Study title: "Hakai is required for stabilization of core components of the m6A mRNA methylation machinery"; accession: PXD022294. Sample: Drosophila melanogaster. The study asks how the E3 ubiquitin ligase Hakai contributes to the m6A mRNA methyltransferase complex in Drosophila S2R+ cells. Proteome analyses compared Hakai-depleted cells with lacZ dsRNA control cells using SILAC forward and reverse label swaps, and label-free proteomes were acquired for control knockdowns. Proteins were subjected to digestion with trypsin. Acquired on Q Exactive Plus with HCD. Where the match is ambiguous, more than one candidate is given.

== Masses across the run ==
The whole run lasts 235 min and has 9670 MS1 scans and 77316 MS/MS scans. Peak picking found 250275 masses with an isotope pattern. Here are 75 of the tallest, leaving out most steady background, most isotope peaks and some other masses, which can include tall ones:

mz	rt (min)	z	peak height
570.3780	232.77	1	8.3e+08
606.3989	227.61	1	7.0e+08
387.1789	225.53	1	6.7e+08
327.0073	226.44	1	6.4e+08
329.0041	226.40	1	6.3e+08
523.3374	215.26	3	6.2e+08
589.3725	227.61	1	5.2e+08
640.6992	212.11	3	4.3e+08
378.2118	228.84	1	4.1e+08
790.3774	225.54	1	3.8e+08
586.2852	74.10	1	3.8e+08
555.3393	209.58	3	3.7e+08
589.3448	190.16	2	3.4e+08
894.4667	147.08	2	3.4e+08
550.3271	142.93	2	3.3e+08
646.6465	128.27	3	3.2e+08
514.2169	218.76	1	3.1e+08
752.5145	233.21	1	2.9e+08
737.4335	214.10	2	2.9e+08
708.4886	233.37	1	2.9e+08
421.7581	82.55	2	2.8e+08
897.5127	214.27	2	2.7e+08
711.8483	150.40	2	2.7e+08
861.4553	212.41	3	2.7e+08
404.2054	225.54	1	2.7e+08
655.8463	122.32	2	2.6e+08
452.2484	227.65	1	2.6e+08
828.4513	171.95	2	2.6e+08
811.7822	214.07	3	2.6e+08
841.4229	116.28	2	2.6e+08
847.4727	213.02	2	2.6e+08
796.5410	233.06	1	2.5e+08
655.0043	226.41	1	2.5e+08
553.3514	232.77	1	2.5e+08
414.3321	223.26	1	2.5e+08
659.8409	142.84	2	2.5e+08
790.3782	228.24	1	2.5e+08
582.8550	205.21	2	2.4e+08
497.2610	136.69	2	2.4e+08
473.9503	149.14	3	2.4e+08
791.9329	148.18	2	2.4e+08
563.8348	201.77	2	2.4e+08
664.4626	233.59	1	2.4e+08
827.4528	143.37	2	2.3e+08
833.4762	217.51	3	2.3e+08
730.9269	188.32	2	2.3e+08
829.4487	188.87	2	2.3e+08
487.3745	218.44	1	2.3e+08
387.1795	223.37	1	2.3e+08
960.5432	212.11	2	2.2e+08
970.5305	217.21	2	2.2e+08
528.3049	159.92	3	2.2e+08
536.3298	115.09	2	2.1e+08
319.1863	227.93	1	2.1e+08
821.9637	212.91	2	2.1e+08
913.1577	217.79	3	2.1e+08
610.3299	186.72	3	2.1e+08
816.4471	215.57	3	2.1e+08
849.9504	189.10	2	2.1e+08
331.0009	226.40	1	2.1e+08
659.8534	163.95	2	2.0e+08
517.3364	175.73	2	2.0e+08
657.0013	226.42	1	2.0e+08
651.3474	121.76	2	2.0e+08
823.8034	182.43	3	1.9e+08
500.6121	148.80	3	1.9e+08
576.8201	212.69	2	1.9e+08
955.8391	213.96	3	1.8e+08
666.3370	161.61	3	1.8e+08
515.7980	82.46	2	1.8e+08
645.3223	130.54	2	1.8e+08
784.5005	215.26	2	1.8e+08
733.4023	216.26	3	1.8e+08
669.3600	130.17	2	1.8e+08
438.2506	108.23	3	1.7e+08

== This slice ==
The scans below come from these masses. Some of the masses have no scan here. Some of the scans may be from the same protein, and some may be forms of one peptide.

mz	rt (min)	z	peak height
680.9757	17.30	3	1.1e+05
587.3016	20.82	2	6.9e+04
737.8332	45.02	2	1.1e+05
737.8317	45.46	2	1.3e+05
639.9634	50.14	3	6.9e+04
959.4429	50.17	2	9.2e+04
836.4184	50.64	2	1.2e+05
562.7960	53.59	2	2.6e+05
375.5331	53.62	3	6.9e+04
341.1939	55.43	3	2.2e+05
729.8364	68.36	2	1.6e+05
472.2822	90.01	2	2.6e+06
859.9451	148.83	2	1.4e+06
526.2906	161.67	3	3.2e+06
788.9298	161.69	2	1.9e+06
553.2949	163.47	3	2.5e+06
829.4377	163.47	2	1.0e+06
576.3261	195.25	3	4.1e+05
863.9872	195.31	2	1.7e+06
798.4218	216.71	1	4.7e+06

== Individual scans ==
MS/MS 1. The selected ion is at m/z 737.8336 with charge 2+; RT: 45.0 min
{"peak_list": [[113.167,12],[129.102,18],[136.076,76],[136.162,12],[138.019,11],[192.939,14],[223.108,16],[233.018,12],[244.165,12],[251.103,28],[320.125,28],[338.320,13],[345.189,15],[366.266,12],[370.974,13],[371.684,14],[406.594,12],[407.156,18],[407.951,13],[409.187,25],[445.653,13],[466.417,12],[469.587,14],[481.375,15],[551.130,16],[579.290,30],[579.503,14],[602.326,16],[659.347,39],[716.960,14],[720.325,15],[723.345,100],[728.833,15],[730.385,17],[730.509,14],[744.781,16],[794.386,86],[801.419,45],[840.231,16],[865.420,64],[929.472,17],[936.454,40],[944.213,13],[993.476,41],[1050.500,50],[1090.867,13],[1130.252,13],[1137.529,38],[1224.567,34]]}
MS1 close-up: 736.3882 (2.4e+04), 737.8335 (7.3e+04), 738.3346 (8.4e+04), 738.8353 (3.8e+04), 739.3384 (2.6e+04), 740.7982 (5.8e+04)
Assigned peaks:
* 409.187 = y3 +SM(ox)R
* 579.290 = y5 +GI
* 723.345 = y7 +GS
* 794.386 = y8 +A
* 865.420 = y9 +A
* 936.454 = y10 +A
* 993.476 = y11 +G
* 1050.500 = y12 +G
* 1137.529 = y13 +S
* 1224.567 = y14 +S
* 251.103 = b2 +YS
* 345.189 = y3-CH4SO
* 602.326 = y6-CH4SO
* 659.347 = y7-CH4SO
* 730.385 = y8-CH4SO
* 801.419 = y9-CH4SO
* 320.125 = b3-H2O
* 407.156 = b4-H2O
* 223.108 = a2
* 728.833 = parent-H2O(2+)
* 136.076 = Imm-Y
Peptide call: YSSSGGAAAGSGISM(ox)R, 99%

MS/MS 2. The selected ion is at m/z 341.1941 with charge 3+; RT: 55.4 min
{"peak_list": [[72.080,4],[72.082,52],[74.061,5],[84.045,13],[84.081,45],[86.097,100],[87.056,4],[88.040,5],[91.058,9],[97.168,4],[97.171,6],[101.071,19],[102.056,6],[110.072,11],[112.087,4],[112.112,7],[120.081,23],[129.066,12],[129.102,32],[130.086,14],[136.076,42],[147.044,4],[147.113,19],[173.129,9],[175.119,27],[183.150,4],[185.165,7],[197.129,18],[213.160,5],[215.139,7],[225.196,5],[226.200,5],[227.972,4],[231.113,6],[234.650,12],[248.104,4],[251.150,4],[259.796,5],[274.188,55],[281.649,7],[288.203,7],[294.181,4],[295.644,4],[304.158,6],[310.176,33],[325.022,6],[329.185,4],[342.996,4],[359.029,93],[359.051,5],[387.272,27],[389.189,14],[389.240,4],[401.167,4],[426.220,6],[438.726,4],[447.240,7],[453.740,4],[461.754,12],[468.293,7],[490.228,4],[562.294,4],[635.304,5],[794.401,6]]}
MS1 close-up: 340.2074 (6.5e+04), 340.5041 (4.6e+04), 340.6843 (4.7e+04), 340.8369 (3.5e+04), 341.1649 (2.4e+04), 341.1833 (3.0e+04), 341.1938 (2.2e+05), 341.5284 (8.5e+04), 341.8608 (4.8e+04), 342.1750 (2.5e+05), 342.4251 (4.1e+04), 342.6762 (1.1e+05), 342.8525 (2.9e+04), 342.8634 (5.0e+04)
Assigned peaks:
* 175.119 = y1 +R
* 274.188 = y2 +V
* 387.272 = y3 +L
* 794.401 = y6 +DEY
* 461.754 = y7(2+) +K
* 635.304 = b5
* 389.189 = y6-NH3(2+)
* 72.082 = Imm-V
* 84.045 = Imm-E-H2O
* 84.081 = Imm-K-NH3
* 86.097 = Imm-L/I
* 88.040 = Imm-D
* 102.056 = Imm-E
* 112.087 = Imm-R-NH3
* 136.076 = Imm-Y
Peptide call: VKDEYLVR, 70%

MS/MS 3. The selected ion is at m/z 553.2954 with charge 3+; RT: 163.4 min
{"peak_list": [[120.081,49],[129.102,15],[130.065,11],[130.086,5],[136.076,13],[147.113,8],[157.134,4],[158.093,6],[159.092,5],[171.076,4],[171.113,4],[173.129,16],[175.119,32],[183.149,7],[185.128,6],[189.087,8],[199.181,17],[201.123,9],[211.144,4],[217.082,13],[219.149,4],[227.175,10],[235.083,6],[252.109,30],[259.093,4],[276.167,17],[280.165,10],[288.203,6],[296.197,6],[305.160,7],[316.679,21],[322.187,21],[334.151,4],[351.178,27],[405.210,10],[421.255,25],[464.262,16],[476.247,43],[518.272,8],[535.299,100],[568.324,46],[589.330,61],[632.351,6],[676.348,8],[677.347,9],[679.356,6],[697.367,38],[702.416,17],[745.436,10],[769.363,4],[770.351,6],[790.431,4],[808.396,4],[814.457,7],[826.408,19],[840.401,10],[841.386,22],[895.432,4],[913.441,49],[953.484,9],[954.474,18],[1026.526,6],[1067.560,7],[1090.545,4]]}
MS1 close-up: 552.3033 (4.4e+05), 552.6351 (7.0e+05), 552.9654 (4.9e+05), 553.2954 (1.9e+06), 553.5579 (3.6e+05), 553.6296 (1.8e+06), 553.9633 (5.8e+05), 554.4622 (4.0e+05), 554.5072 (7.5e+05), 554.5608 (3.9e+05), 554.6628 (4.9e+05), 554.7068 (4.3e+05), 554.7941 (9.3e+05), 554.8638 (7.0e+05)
Assigned peaks:
* 175.119 = y1 +R
* 322.187 = y2 +F
* 421.255 = y3 +V
* 568.324 = y4 +F
* 697.367 = y5 +E
* 826.408 = y6 +E
* 913.441 = y7 +S
* 1026.526 = y8 +L
* 252.109 = b2 +NH
* 351.178 = b3 +V
* 464.262 = b4 +I
* 535.299 = b5 +A
* 632.351 = b6 +P
* 316.679 = b6(2+)
* 745.436 = b7 +L
* 1090.545 = b10 +SEE
* 158.093 = y1-NH3
* 305.160 = y2-NH3
* 679.356 = y5-H2O
* 808.396 = y6-H2O
* 895.432 = y7-H2O
* 235.083 = b2-NH3
* 334.151 = b3-NH3
* 518.272 = b5-NH3
* 814.457 = b8-H2O
* 157.134 = int(IA-CO)
* 173.129 = int(LS-CO)
* 183.149 = int(PL-CO)
* 185.128 = int(IA)
* 189.087 = int(SE-CO)
* 201.123 = int(LS)
* 211.144 = int(PL)
* 217.082 = int(SE)
* 259.093 = int(EE)
* 120.081 = Imm-F
Peptide call: NHVIAPLSEEFVFR, 99%

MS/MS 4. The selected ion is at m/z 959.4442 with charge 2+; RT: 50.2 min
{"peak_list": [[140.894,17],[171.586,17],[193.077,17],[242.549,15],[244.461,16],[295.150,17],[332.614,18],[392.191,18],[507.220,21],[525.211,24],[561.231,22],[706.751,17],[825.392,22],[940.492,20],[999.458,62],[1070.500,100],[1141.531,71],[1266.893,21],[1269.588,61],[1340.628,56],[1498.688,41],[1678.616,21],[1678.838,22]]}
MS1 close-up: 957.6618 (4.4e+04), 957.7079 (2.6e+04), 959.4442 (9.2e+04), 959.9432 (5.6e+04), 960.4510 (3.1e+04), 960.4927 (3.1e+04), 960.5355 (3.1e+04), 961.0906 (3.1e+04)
Assigned peaks:
* 825.392 = y9
* 999.458 = y11 +SS
* 1070.500 = y12 +A
* 1141.531 = y13 +A
* 1269.588 = y14 +Q
* 1340.628 = y15 +A
* 1498.688 = y17 +SA
* 507.220 = b5
* 561.231 = b6-NH3
Peptide call: FGNTSAAQAASSSGSSSTTAK, 90%

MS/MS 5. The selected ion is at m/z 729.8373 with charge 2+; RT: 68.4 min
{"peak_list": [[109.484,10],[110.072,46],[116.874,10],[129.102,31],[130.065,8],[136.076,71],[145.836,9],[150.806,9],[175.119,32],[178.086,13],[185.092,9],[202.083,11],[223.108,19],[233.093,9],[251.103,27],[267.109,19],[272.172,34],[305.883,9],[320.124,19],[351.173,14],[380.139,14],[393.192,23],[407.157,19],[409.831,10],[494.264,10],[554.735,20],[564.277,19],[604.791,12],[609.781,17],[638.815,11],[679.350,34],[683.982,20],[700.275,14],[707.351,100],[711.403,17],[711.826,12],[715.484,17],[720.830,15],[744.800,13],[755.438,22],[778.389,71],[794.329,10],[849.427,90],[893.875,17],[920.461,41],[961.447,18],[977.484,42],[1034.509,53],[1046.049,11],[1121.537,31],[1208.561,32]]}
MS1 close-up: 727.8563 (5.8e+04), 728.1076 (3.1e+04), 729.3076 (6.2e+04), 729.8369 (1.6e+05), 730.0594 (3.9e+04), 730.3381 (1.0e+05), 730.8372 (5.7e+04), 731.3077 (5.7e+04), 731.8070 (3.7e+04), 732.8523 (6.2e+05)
Relative to scan 1, the neutral mass is about 15.99 Da lighter. Shared peaks include that scan's b2. Moved by the same mass: scan 1's y3 to 393.192, y7 to 707.351, y8 to 778.389, y9 to 849.427, y10 to 920.461.
Assigned peaks:
* 175.119 = y1 +R
* 393.192 = y3 +SM
* 707.351 = y7
* 778.389 = y8 +A
* 849.427 = y9 +A
* 920.461 = y10 +A
* 977.484 = y11 +G
* 1034.509 = y12 +G
* 1121.537 = y13 +S
* 1208.561 = y14 +S
* 604.791 = y14(2+)
* 251.103 = b2 +YS
* 233.093 = b2-H2O
* 320.124 = b3-H2O
* 407.157 = b4-H2O
* 223.108 = a2
* 720.830 = parent-H2O(2+)
* 202.083 = int(SGG)
* 136.076 = Imm-Y
Peptide call: YSSSGGAAAGSGISMR, 99%

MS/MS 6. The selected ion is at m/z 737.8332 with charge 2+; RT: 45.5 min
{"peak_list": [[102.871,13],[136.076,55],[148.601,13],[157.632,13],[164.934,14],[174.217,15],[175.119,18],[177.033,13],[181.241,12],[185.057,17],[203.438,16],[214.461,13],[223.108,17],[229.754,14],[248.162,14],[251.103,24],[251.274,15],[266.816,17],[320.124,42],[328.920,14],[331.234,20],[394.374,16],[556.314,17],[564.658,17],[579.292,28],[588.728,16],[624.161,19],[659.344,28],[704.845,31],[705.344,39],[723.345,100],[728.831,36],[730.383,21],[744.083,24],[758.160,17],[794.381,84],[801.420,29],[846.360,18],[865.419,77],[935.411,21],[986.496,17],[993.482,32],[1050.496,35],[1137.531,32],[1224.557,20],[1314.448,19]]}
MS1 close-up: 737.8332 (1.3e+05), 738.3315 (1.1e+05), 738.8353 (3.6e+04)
The same precursor as scan 1. The peaks in common include scan 1's y5, y7, y8, y9, y11, y12, y13 and y14.
Assigned peaks:
* 175.119 = y1 +R
* 579.292 = y5
* 723.345 = y7 +GS
* 794.381 = y8 +A
* 865.419 = y9 +A
* 993.482 = y11 +GA
* 1050.496 = y12 +G
* 1137.531 = y13 +S
* 1224.557 = y14 +S
* 251.103 = b2 +YS
* 659.344 = y7-CH4SO
* 730.383 = y8-CH4SO
* 801.420 = y9-CH4SO
* 986.496 = y12-CH4SO
* 320.124 = b3-H2O
* 223.108 = a2
* 728.831 = parent-H2O(2+)
* 136.076 = Imm-Y
Peptide call: YSSSGGAAAGSGISM(ox)R, 99%

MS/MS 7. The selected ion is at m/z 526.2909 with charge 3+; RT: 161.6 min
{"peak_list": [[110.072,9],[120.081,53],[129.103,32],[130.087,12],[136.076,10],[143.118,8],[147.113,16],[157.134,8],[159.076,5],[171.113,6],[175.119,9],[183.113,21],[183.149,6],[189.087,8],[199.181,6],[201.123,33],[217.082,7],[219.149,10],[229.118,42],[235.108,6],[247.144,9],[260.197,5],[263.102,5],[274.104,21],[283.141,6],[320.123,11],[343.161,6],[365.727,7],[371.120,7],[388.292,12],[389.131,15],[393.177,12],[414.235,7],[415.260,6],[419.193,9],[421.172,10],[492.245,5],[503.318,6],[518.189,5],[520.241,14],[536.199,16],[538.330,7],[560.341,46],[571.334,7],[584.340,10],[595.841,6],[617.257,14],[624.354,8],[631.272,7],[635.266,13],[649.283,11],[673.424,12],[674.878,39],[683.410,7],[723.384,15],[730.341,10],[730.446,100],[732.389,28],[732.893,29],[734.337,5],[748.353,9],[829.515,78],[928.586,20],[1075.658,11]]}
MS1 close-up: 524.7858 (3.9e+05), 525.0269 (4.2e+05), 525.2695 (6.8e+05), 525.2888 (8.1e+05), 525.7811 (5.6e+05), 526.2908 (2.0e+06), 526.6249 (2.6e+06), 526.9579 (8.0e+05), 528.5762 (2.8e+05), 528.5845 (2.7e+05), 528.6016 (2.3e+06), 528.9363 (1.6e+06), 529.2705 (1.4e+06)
Assigned peaks:
* 147.113 = y1 +K
* 260.197 = y2 +L
* 388.292 = y3 +K
* 503.318 = y4 +D
* 560.341 = y5 +G
* 673.424 = y6 +I
* 730.446 = y7 +G
* 365.727 = y7(2+)
* 829.515 = y8 +V
* 415.260 = y8(2+)
* 928.586 = y9 +V
* 1075.658 = y10 +F
* 538.330 = y10(2+)
* 595.841 = y11(2+) +D
* 624.354 = y12(2+) +G
* 674.878 = y13(2+) +T
* 732.389 = y14(2+) +D
* 229.118 = b2 +ID
* 649.283 = b6
* 748.353 = b7 +V
* 129.103 = y1-H2O
* 130.087 = y1-NH3
* 723.384 = y14-H2O(2+)
* 631.272 = b6-H2O
* 730.341 = b7-H2O
* 201.123 = a2
* 143.118 = int(GI-CO)
* 159.076 = int(TG)
* 171.113 = int(GI)
* 189.087 = int(DT-CO)
* 217.082 = int(DT)
* 219.149 = int(FV-CO)
* 235.108 = int(DF-CO)
* 247.144 = int(FV)
* 263.102 = int(DF)
* 274.104 = int(DTG)
* 320.123 = int(GDF)
* 343.161 = int(GIGD)
* 389.131 = int(DTGD)
* 414.235 = int(IGDK)
* 419.193 = int(GDFV)
* 421.172 = int(TGDF)
* 120.081 = Imm-F
* 732.893 = y14(2+)+i
Peptide call: IDTGDFVVGIGDKLK, 99%

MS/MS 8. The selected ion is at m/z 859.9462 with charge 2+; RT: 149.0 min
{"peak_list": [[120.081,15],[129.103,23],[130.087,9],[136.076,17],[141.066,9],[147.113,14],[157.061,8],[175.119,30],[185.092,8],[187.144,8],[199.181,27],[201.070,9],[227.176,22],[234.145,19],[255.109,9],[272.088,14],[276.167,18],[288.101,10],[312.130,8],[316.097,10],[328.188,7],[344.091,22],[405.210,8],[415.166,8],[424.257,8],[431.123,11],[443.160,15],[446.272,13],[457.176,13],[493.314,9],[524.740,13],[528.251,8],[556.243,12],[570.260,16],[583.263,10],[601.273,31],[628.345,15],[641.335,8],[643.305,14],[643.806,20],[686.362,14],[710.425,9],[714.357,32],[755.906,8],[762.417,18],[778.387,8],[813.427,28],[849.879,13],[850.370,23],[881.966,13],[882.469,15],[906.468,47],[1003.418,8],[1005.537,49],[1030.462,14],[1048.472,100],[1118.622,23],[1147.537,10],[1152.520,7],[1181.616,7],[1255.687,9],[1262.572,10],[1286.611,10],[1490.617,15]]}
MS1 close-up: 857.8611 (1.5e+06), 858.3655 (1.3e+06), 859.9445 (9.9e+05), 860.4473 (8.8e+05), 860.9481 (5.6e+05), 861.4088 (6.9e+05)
Assigned peaks:
* 175.119 = y1 +R
* 276.167 = y2 +T
* 405.210 = y3 +E
* 762.417 = y6 +PFI
* 906.468 = y8 +GS
* 1005.537 = y9 +V
* 1118.622 = y10 +I
* 1255.687 = y11 +H
* 628.345 = y11(2+)
* 755.906 = y14(2+) +PAS
* 601.273 = b6
* 714.357 = b7 +I
* 813.427 = b8 +V
* 583.263 = b6-H2O
* 686.362 = a7
* 120.081 = Imm-F
Peptide call: (pyro)-QPPASHIVGSPFIETR, 99%

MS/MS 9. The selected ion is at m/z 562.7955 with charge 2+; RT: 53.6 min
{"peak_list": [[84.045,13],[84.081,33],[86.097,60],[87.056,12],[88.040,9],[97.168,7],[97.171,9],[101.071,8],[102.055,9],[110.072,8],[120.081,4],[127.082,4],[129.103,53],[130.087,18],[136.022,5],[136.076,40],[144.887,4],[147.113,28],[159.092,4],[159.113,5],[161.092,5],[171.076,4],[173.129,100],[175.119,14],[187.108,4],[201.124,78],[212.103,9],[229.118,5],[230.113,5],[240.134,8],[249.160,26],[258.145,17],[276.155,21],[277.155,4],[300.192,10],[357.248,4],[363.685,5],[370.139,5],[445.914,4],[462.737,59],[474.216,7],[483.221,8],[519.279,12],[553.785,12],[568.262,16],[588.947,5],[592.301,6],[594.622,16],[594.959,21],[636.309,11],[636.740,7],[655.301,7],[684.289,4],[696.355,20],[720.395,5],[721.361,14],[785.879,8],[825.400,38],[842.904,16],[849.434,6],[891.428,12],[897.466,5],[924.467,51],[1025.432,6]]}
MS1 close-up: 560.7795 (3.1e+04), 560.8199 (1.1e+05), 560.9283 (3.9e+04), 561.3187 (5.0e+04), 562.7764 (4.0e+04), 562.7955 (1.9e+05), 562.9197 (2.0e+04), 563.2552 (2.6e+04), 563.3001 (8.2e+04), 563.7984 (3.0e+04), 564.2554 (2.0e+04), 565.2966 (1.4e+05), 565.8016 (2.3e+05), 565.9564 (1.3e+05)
Assigned peaks:
* 147.113 = y1 +K
* 276.155 = y2 +E
* 568.262 = y4 +YE
* 696.355 = y5 +K
* 825.400 = y6 +E
* 924.467 = y7 +V
* 462.737 = y7(2+)
* 519.279 = y8(2+) +L
* 201.124 = b2 +SL
* 300.192 = b3 +V
* 720.395 = b6 +EKY
* 849.434 = b7 +E
* 129.103 = y1-H2O
* 130.087 = y1-NH3
* 258.145 = y2-H2O
* 173.129 = a2
* 553.785 = parent-H2O(2+)
* 229.118 = int(VE)
* 84.045 = Imm-E-H2O
* 84.081 = Imm-K-NH3
* 86.097 = Imm-L/I
* 102.055 = Imm-E
* 136.076 = Imm-Y
Peptide call: SLVEKYEEK, 99%

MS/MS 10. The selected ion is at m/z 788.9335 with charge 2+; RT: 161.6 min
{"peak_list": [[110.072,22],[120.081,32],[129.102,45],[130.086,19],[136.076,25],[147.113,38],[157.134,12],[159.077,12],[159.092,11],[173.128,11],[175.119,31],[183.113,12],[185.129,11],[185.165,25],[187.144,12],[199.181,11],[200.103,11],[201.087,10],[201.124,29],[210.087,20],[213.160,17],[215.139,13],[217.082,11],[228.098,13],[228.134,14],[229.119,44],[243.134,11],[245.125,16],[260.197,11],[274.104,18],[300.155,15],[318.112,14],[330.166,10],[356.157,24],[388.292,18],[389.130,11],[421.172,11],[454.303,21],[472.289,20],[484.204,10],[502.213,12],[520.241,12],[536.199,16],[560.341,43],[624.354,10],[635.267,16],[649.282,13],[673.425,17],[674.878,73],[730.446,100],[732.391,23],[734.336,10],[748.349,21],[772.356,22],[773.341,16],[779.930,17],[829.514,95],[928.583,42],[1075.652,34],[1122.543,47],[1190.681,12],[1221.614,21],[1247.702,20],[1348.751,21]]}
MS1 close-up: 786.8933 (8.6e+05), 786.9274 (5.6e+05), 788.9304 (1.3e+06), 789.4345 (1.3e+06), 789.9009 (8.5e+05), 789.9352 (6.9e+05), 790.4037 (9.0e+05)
The same neutral mass as scan 7, at another charge and at about the same time. Recurring here: that scan's y6, y7, y8, y9, y10, y12(2+), y13(2+) and y14(2+).
Assigned peaks:
* 147.113 = y1 +K
* 260.197 = y2 +L
* 388.292 = y3 +K
* 560.341 = y5 +GD
* 673.425 = y6 +I
* 730.446 = y7 +G
* 829.514 = y8 +V
* 928.583 = y9 +V
* 1075.652 = y10 +F
* 1190.681 = y11 +D
* 1247.702 = y12 +G
* 624.354 = y12(2+)
* 1348.751 = y13 +T
* 674.878 = y13(2+)
* 732.391 = y14(2+) +D
* 229.119 = b2 +ID
* 330.166 = b3 +T
* 502.213 = b5 +GD
* 649.282 = b6 +F
* 748.349 = b7 +V
* 129.102 = y1-H2O
* 130.086 = y1-NH3
* 484.204 = b5-H2O
* 201.124 = a2
* 779.930 = parent-H2O(2+)
* 159.077 = int(TG)
* 217.082 = int(DT)
* 228.134 = int(GIG)
* 274.104 = int(DTG)
* 389.130 = int(DTGD)
* 421.172 = int(TGDF)
* 120.081 = Imm-F
Peptide call: IDTGDFVVGIGDKLK, 99%

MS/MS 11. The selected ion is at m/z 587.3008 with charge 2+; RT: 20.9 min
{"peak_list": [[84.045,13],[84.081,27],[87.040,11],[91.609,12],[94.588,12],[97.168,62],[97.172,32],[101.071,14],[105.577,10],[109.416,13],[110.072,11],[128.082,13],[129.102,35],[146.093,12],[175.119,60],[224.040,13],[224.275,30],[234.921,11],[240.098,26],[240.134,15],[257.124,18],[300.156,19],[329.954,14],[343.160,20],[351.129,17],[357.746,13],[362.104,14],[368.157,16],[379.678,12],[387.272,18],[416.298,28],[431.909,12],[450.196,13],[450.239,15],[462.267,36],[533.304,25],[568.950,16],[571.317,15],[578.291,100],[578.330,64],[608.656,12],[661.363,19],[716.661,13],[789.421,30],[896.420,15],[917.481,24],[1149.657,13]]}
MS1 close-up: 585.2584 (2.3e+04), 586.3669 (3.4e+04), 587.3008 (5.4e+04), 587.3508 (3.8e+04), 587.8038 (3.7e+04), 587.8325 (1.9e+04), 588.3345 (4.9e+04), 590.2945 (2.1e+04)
Assigned peaks:
* 175.119 = y1 +R
* 462.267 = y4 +SSL
* 533.304 = y5 +A
* 661.363 = y6 +Q
* 789.421 = y7 +Q
* 917.481 = y8 +Q
* 257.124 = b2 +QQ
* 450.239 = y8-H2O(2+)
* 240.098 = b2-NH3
* 368.157 = b3-NH3
* 101.071 = a1
* 578.291 = parent-H2O(2+)
* 84.045 = Imm-Q-NH3
Peptide call: QQQQQASSLR, 99%

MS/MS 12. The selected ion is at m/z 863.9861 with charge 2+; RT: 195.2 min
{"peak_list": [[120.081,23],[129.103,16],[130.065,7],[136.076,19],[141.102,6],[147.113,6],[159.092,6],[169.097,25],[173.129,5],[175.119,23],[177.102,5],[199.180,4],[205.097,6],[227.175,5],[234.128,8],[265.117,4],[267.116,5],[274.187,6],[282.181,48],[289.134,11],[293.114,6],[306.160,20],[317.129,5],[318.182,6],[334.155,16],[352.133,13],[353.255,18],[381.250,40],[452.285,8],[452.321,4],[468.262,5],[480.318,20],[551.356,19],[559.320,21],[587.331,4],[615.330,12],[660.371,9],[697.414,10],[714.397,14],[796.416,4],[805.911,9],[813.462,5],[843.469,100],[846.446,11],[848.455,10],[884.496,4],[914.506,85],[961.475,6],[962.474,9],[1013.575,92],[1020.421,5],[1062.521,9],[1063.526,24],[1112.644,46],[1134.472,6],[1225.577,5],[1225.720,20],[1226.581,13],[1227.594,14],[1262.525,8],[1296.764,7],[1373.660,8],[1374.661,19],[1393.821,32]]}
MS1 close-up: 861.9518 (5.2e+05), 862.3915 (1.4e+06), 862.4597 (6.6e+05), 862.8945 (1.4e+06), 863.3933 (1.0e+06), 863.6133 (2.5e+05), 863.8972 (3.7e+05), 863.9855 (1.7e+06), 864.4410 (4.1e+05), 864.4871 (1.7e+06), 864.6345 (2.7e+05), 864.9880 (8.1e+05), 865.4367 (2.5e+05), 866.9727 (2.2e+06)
Assigned peaks:
* 175.119 = y1 +R
* 274.187 = y2 +V
* 843.469 = y8
* 914.506 = y9 +A
* 1013.575 = y10 +V
* 1112.644 = y11 +V
* 1225.720 = y12 +L
* 1296.764 = y13 +A
* 1393.821 = y14 +P
* 697.414 = y14(2+)
* 334.155 = b2 +WF
* 615.330 = b5 +PAL
* 714.397 = b6 +V
* 813.462 = b7 +V
* 884.496 = b8 +A
* 306.160 = a2
* 587.331 = a5
* 141.102 = int(PA-CO)
* 169.097 = int(PA)
* 282.181 = int(PAL)
* 381.250 = int(PALV)
* 480.318 = int(PALVV)
* 551.356 = int(PALVVA)
* 120.081 = Imm-F
* 159.092 = Imm-W
Peptide call: WFPALVVAPTAQATVR, 99%
Likely co-fragmented peptide: GFM(ox)FYTDWTPSLSR (2+, m/z 862.39): b2 205.097, b3 352.133, y5 559.320, y6 660.371, y7 846.446, y8 961.475, y9 1062.521, b10 1262.525

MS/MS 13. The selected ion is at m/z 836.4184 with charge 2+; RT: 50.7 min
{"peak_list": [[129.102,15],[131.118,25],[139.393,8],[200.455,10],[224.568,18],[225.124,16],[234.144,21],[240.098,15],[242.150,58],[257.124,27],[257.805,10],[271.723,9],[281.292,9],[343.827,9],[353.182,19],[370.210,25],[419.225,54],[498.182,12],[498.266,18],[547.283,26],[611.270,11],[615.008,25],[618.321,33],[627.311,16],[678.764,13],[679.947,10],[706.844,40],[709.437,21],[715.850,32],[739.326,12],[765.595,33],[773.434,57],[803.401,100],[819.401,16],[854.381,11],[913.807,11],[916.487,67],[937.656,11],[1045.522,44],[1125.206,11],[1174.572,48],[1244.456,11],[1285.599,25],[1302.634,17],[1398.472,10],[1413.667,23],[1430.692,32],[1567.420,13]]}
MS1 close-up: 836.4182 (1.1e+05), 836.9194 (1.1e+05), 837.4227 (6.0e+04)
Assigned peaks:
* 234.144 = y2 +SK
* 419.225 = y4 +GQ
* 547.283 = y5 +Q
* 618.321 = y6 +A
* 803.401 = y8 +GQ
* 916.487 = y9 +L
* 1045.522 = y10 +E
* 1174.572 = y11 +E
* 1302.634 = y12 +Q
* 1430.692 = y13 +Q
* 715.850 = y13(2+)
* 242.150 = b2 +LQ
* 370.210 = b3 +Q
* 498.266 = b4 +Q
* 627.311 = b5 +E
* 129.102 = y1-H2O
* 1285.599 = y12-NH3
* 1413.667 = y13-NH3
* 706.844 = y13-H2O(2+)
* 225.124 = b2-NH3
* 353.182 = b3-NH3
* 739.326 = b6-NH3
* 257.124 = int(QQ)
Peptide call: LQQQEELGQAQGQSK, 99%

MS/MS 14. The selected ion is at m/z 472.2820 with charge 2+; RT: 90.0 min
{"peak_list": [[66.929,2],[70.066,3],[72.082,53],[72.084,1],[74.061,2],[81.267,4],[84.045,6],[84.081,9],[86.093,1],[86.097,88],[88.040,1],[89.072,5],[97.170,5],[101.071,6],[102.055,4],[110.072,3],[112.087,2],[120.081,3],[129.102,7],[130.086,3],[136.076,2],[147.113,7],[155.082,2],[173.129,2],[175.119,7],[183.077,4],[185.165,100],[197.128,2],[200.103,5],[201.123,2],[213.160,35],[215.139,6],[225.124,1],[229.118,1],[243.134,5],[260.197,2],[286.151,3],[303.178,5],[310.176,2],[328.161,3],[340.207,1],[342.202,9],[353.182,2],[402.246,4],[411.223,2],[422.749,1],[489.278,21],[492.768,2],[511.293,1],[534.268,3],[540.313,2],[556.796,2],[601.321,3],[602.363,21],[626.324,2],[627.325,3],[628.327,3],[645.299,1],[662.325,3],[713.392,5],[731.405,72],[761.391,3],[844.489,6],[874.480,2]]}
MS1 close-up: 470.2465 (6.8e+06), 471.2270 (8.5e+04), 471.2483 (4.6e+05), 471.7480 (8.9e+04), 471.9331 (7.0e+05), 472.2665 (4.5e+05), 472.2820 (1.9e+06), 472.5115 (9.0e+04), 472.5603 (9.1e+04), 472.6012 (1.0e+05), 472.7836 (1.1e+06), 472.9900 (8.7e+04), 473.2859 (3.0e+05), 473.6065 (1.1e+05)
Assigned peaks:
* 175.119 = y1 +R
* 303.178 = y2 +Q
* 402.246 = y3 +V
* 489.278 = y4 +S
* 602.363 = y5 +I
* 731.405 = y6 +E
* 844.489 = y7 +I
* 422.749 = y7(2+)
* 213.160 = b2 +VI
* 342.202 = b3 +E
* 286.151 = y2-NH3
* 713.392 = y6-H2O
* 185.165 = a2
* 173.129 = int(IS-CO)
* 201.123 = int(IS)
* 215.139 = int(IE-CO)
* 225.124 = int(IE-H2O)
* 243.134 = int(IE)
* 72.082 = Imm-V
* 84.045 = Imm-E-H2O
* 86.097 = Imm-L/I
* 101.071 = Imm-Q
* 102.055 = Imm-E
* 112.087 = Imm-R-NH3
Peptide call: VIEISVQR, 99%
Likely co-fragmented peptide: VIAQQLVQSHYK (3+, m/z 471.93): y1 147.113, y2 310.176, y4 534.268, b5 540.313, y5 662.325, y6 761.391, y7 874.480

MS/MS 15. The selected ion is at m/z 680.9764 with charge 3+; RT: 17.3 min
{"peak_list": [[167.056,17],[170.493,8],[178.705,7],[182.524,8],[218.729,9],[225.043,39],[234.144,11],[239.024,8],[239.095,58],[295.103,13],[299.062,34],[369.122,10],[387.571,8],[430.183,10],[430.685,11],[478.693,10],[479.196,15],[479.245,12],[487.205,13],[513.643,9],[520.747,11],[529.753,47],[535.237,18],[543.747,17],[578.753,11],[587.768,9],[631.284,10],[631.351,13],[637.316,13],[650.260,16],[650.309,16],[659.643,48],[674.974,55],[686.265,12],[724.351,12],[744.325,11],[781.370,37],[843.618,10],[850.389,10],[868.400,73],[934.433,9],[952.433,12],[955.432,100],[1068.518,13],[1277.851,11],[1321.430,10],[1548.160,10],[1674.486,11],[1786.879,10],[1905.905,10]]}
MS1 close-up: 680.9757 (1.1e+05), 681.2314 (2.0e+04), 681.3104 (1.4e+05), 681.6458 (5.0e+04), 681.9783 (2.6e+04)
Assigned peaks:
* 234.144 = y2 +SK
* 479.245 = y5 +SAS
* 637.316 = y7 +SA
* 724.351 = y8 +S
* 781.370 = y9 +G
* 868.400 = y10 +S
* 955.432 = y11 +S
* 1068.518 = y12 +I
* 952.433 = y19(2+)
* 430.183 = b7(2+)
* 487.205 = b8(2+) +N
* 543.747 = b9(2+) +I
* 850.389 = y10-H2O
* 478.693 = b8-NH3(2+)
* 535.237 = b9-NH3(2+)
* 578.753 = b10-NH3(2+)
* 659.643 = parent-CH4SO(3+)
* 674.974 = parent-H2O(3+)
* 430.685 = b7(2+)+i
Peptide call: HSM(ox)EKETNISSGSSASASSK, 99%

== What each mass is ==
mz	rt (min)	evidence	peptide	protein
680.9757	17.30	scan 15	HSM(ox)EKETNISSGSSASASSK	htk
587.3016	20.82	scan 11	QQQQQASSLR	htk
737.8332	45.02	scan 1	YSSSGGAAAGSGISM(ox)R	htk
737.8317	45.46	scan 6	YSSSGGAAAGSGISM(ox)R	htk
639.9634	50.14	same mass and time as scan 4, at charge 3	FGNTSAAQAASSSGSSSTTAK	htk
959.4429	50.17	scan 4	FGNTSAAQAASSSGSSSTTAK	htk
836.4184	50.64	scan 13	LQQQEELGQAQGQSK	htk
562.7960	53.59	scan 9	SLVEKYEEK	htk
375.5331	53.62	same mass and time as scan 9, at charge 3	SLVEKYEEK	htk
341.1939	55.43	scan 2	VKDEYLVR (uncertain)	htk, if the peptide is right
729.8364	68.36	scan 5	YSSSGGAAAGSGISMR	htk
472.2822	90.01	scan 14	VIEISVQR	htk
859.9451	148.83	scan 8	(pyro)-QPPASHIVGSPFIETR	htk
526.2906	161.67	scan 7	IDTGDFVVGIGDKLK	htk
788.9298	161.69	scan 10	IDTGDFVVGIGDKLK	htk
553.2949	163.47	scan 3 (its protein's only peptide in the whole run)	NHVIAPLSEEFVFR	Sras (rests on one peptide)
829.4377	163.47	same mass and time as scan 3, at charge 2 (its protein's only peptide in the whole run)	NHVIAPLSEEFVFR	Sras (rests on one peptide)
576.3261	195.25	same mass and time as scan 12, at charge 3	WFPALVVAPTAQATVR	htk
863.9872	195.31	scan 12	WFPALVVAPTAQATVR	htk
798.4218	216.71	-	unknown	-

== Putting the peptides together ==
- Scans 1, 4, 5, 6, 7, 8, 9, 10, 11, 12, 13, 14 and 15: 10 peptides of Hat-trick, isoform D (htk, Q9VWP5). These scans cover residues 193-208, 503-511, 589-608, 685-699, 719-726, 996-1005, 1177-1197, 1335-1350, 1665-1680 and 2002-2016 of its 2486 residues. Scan 2 may belong here too.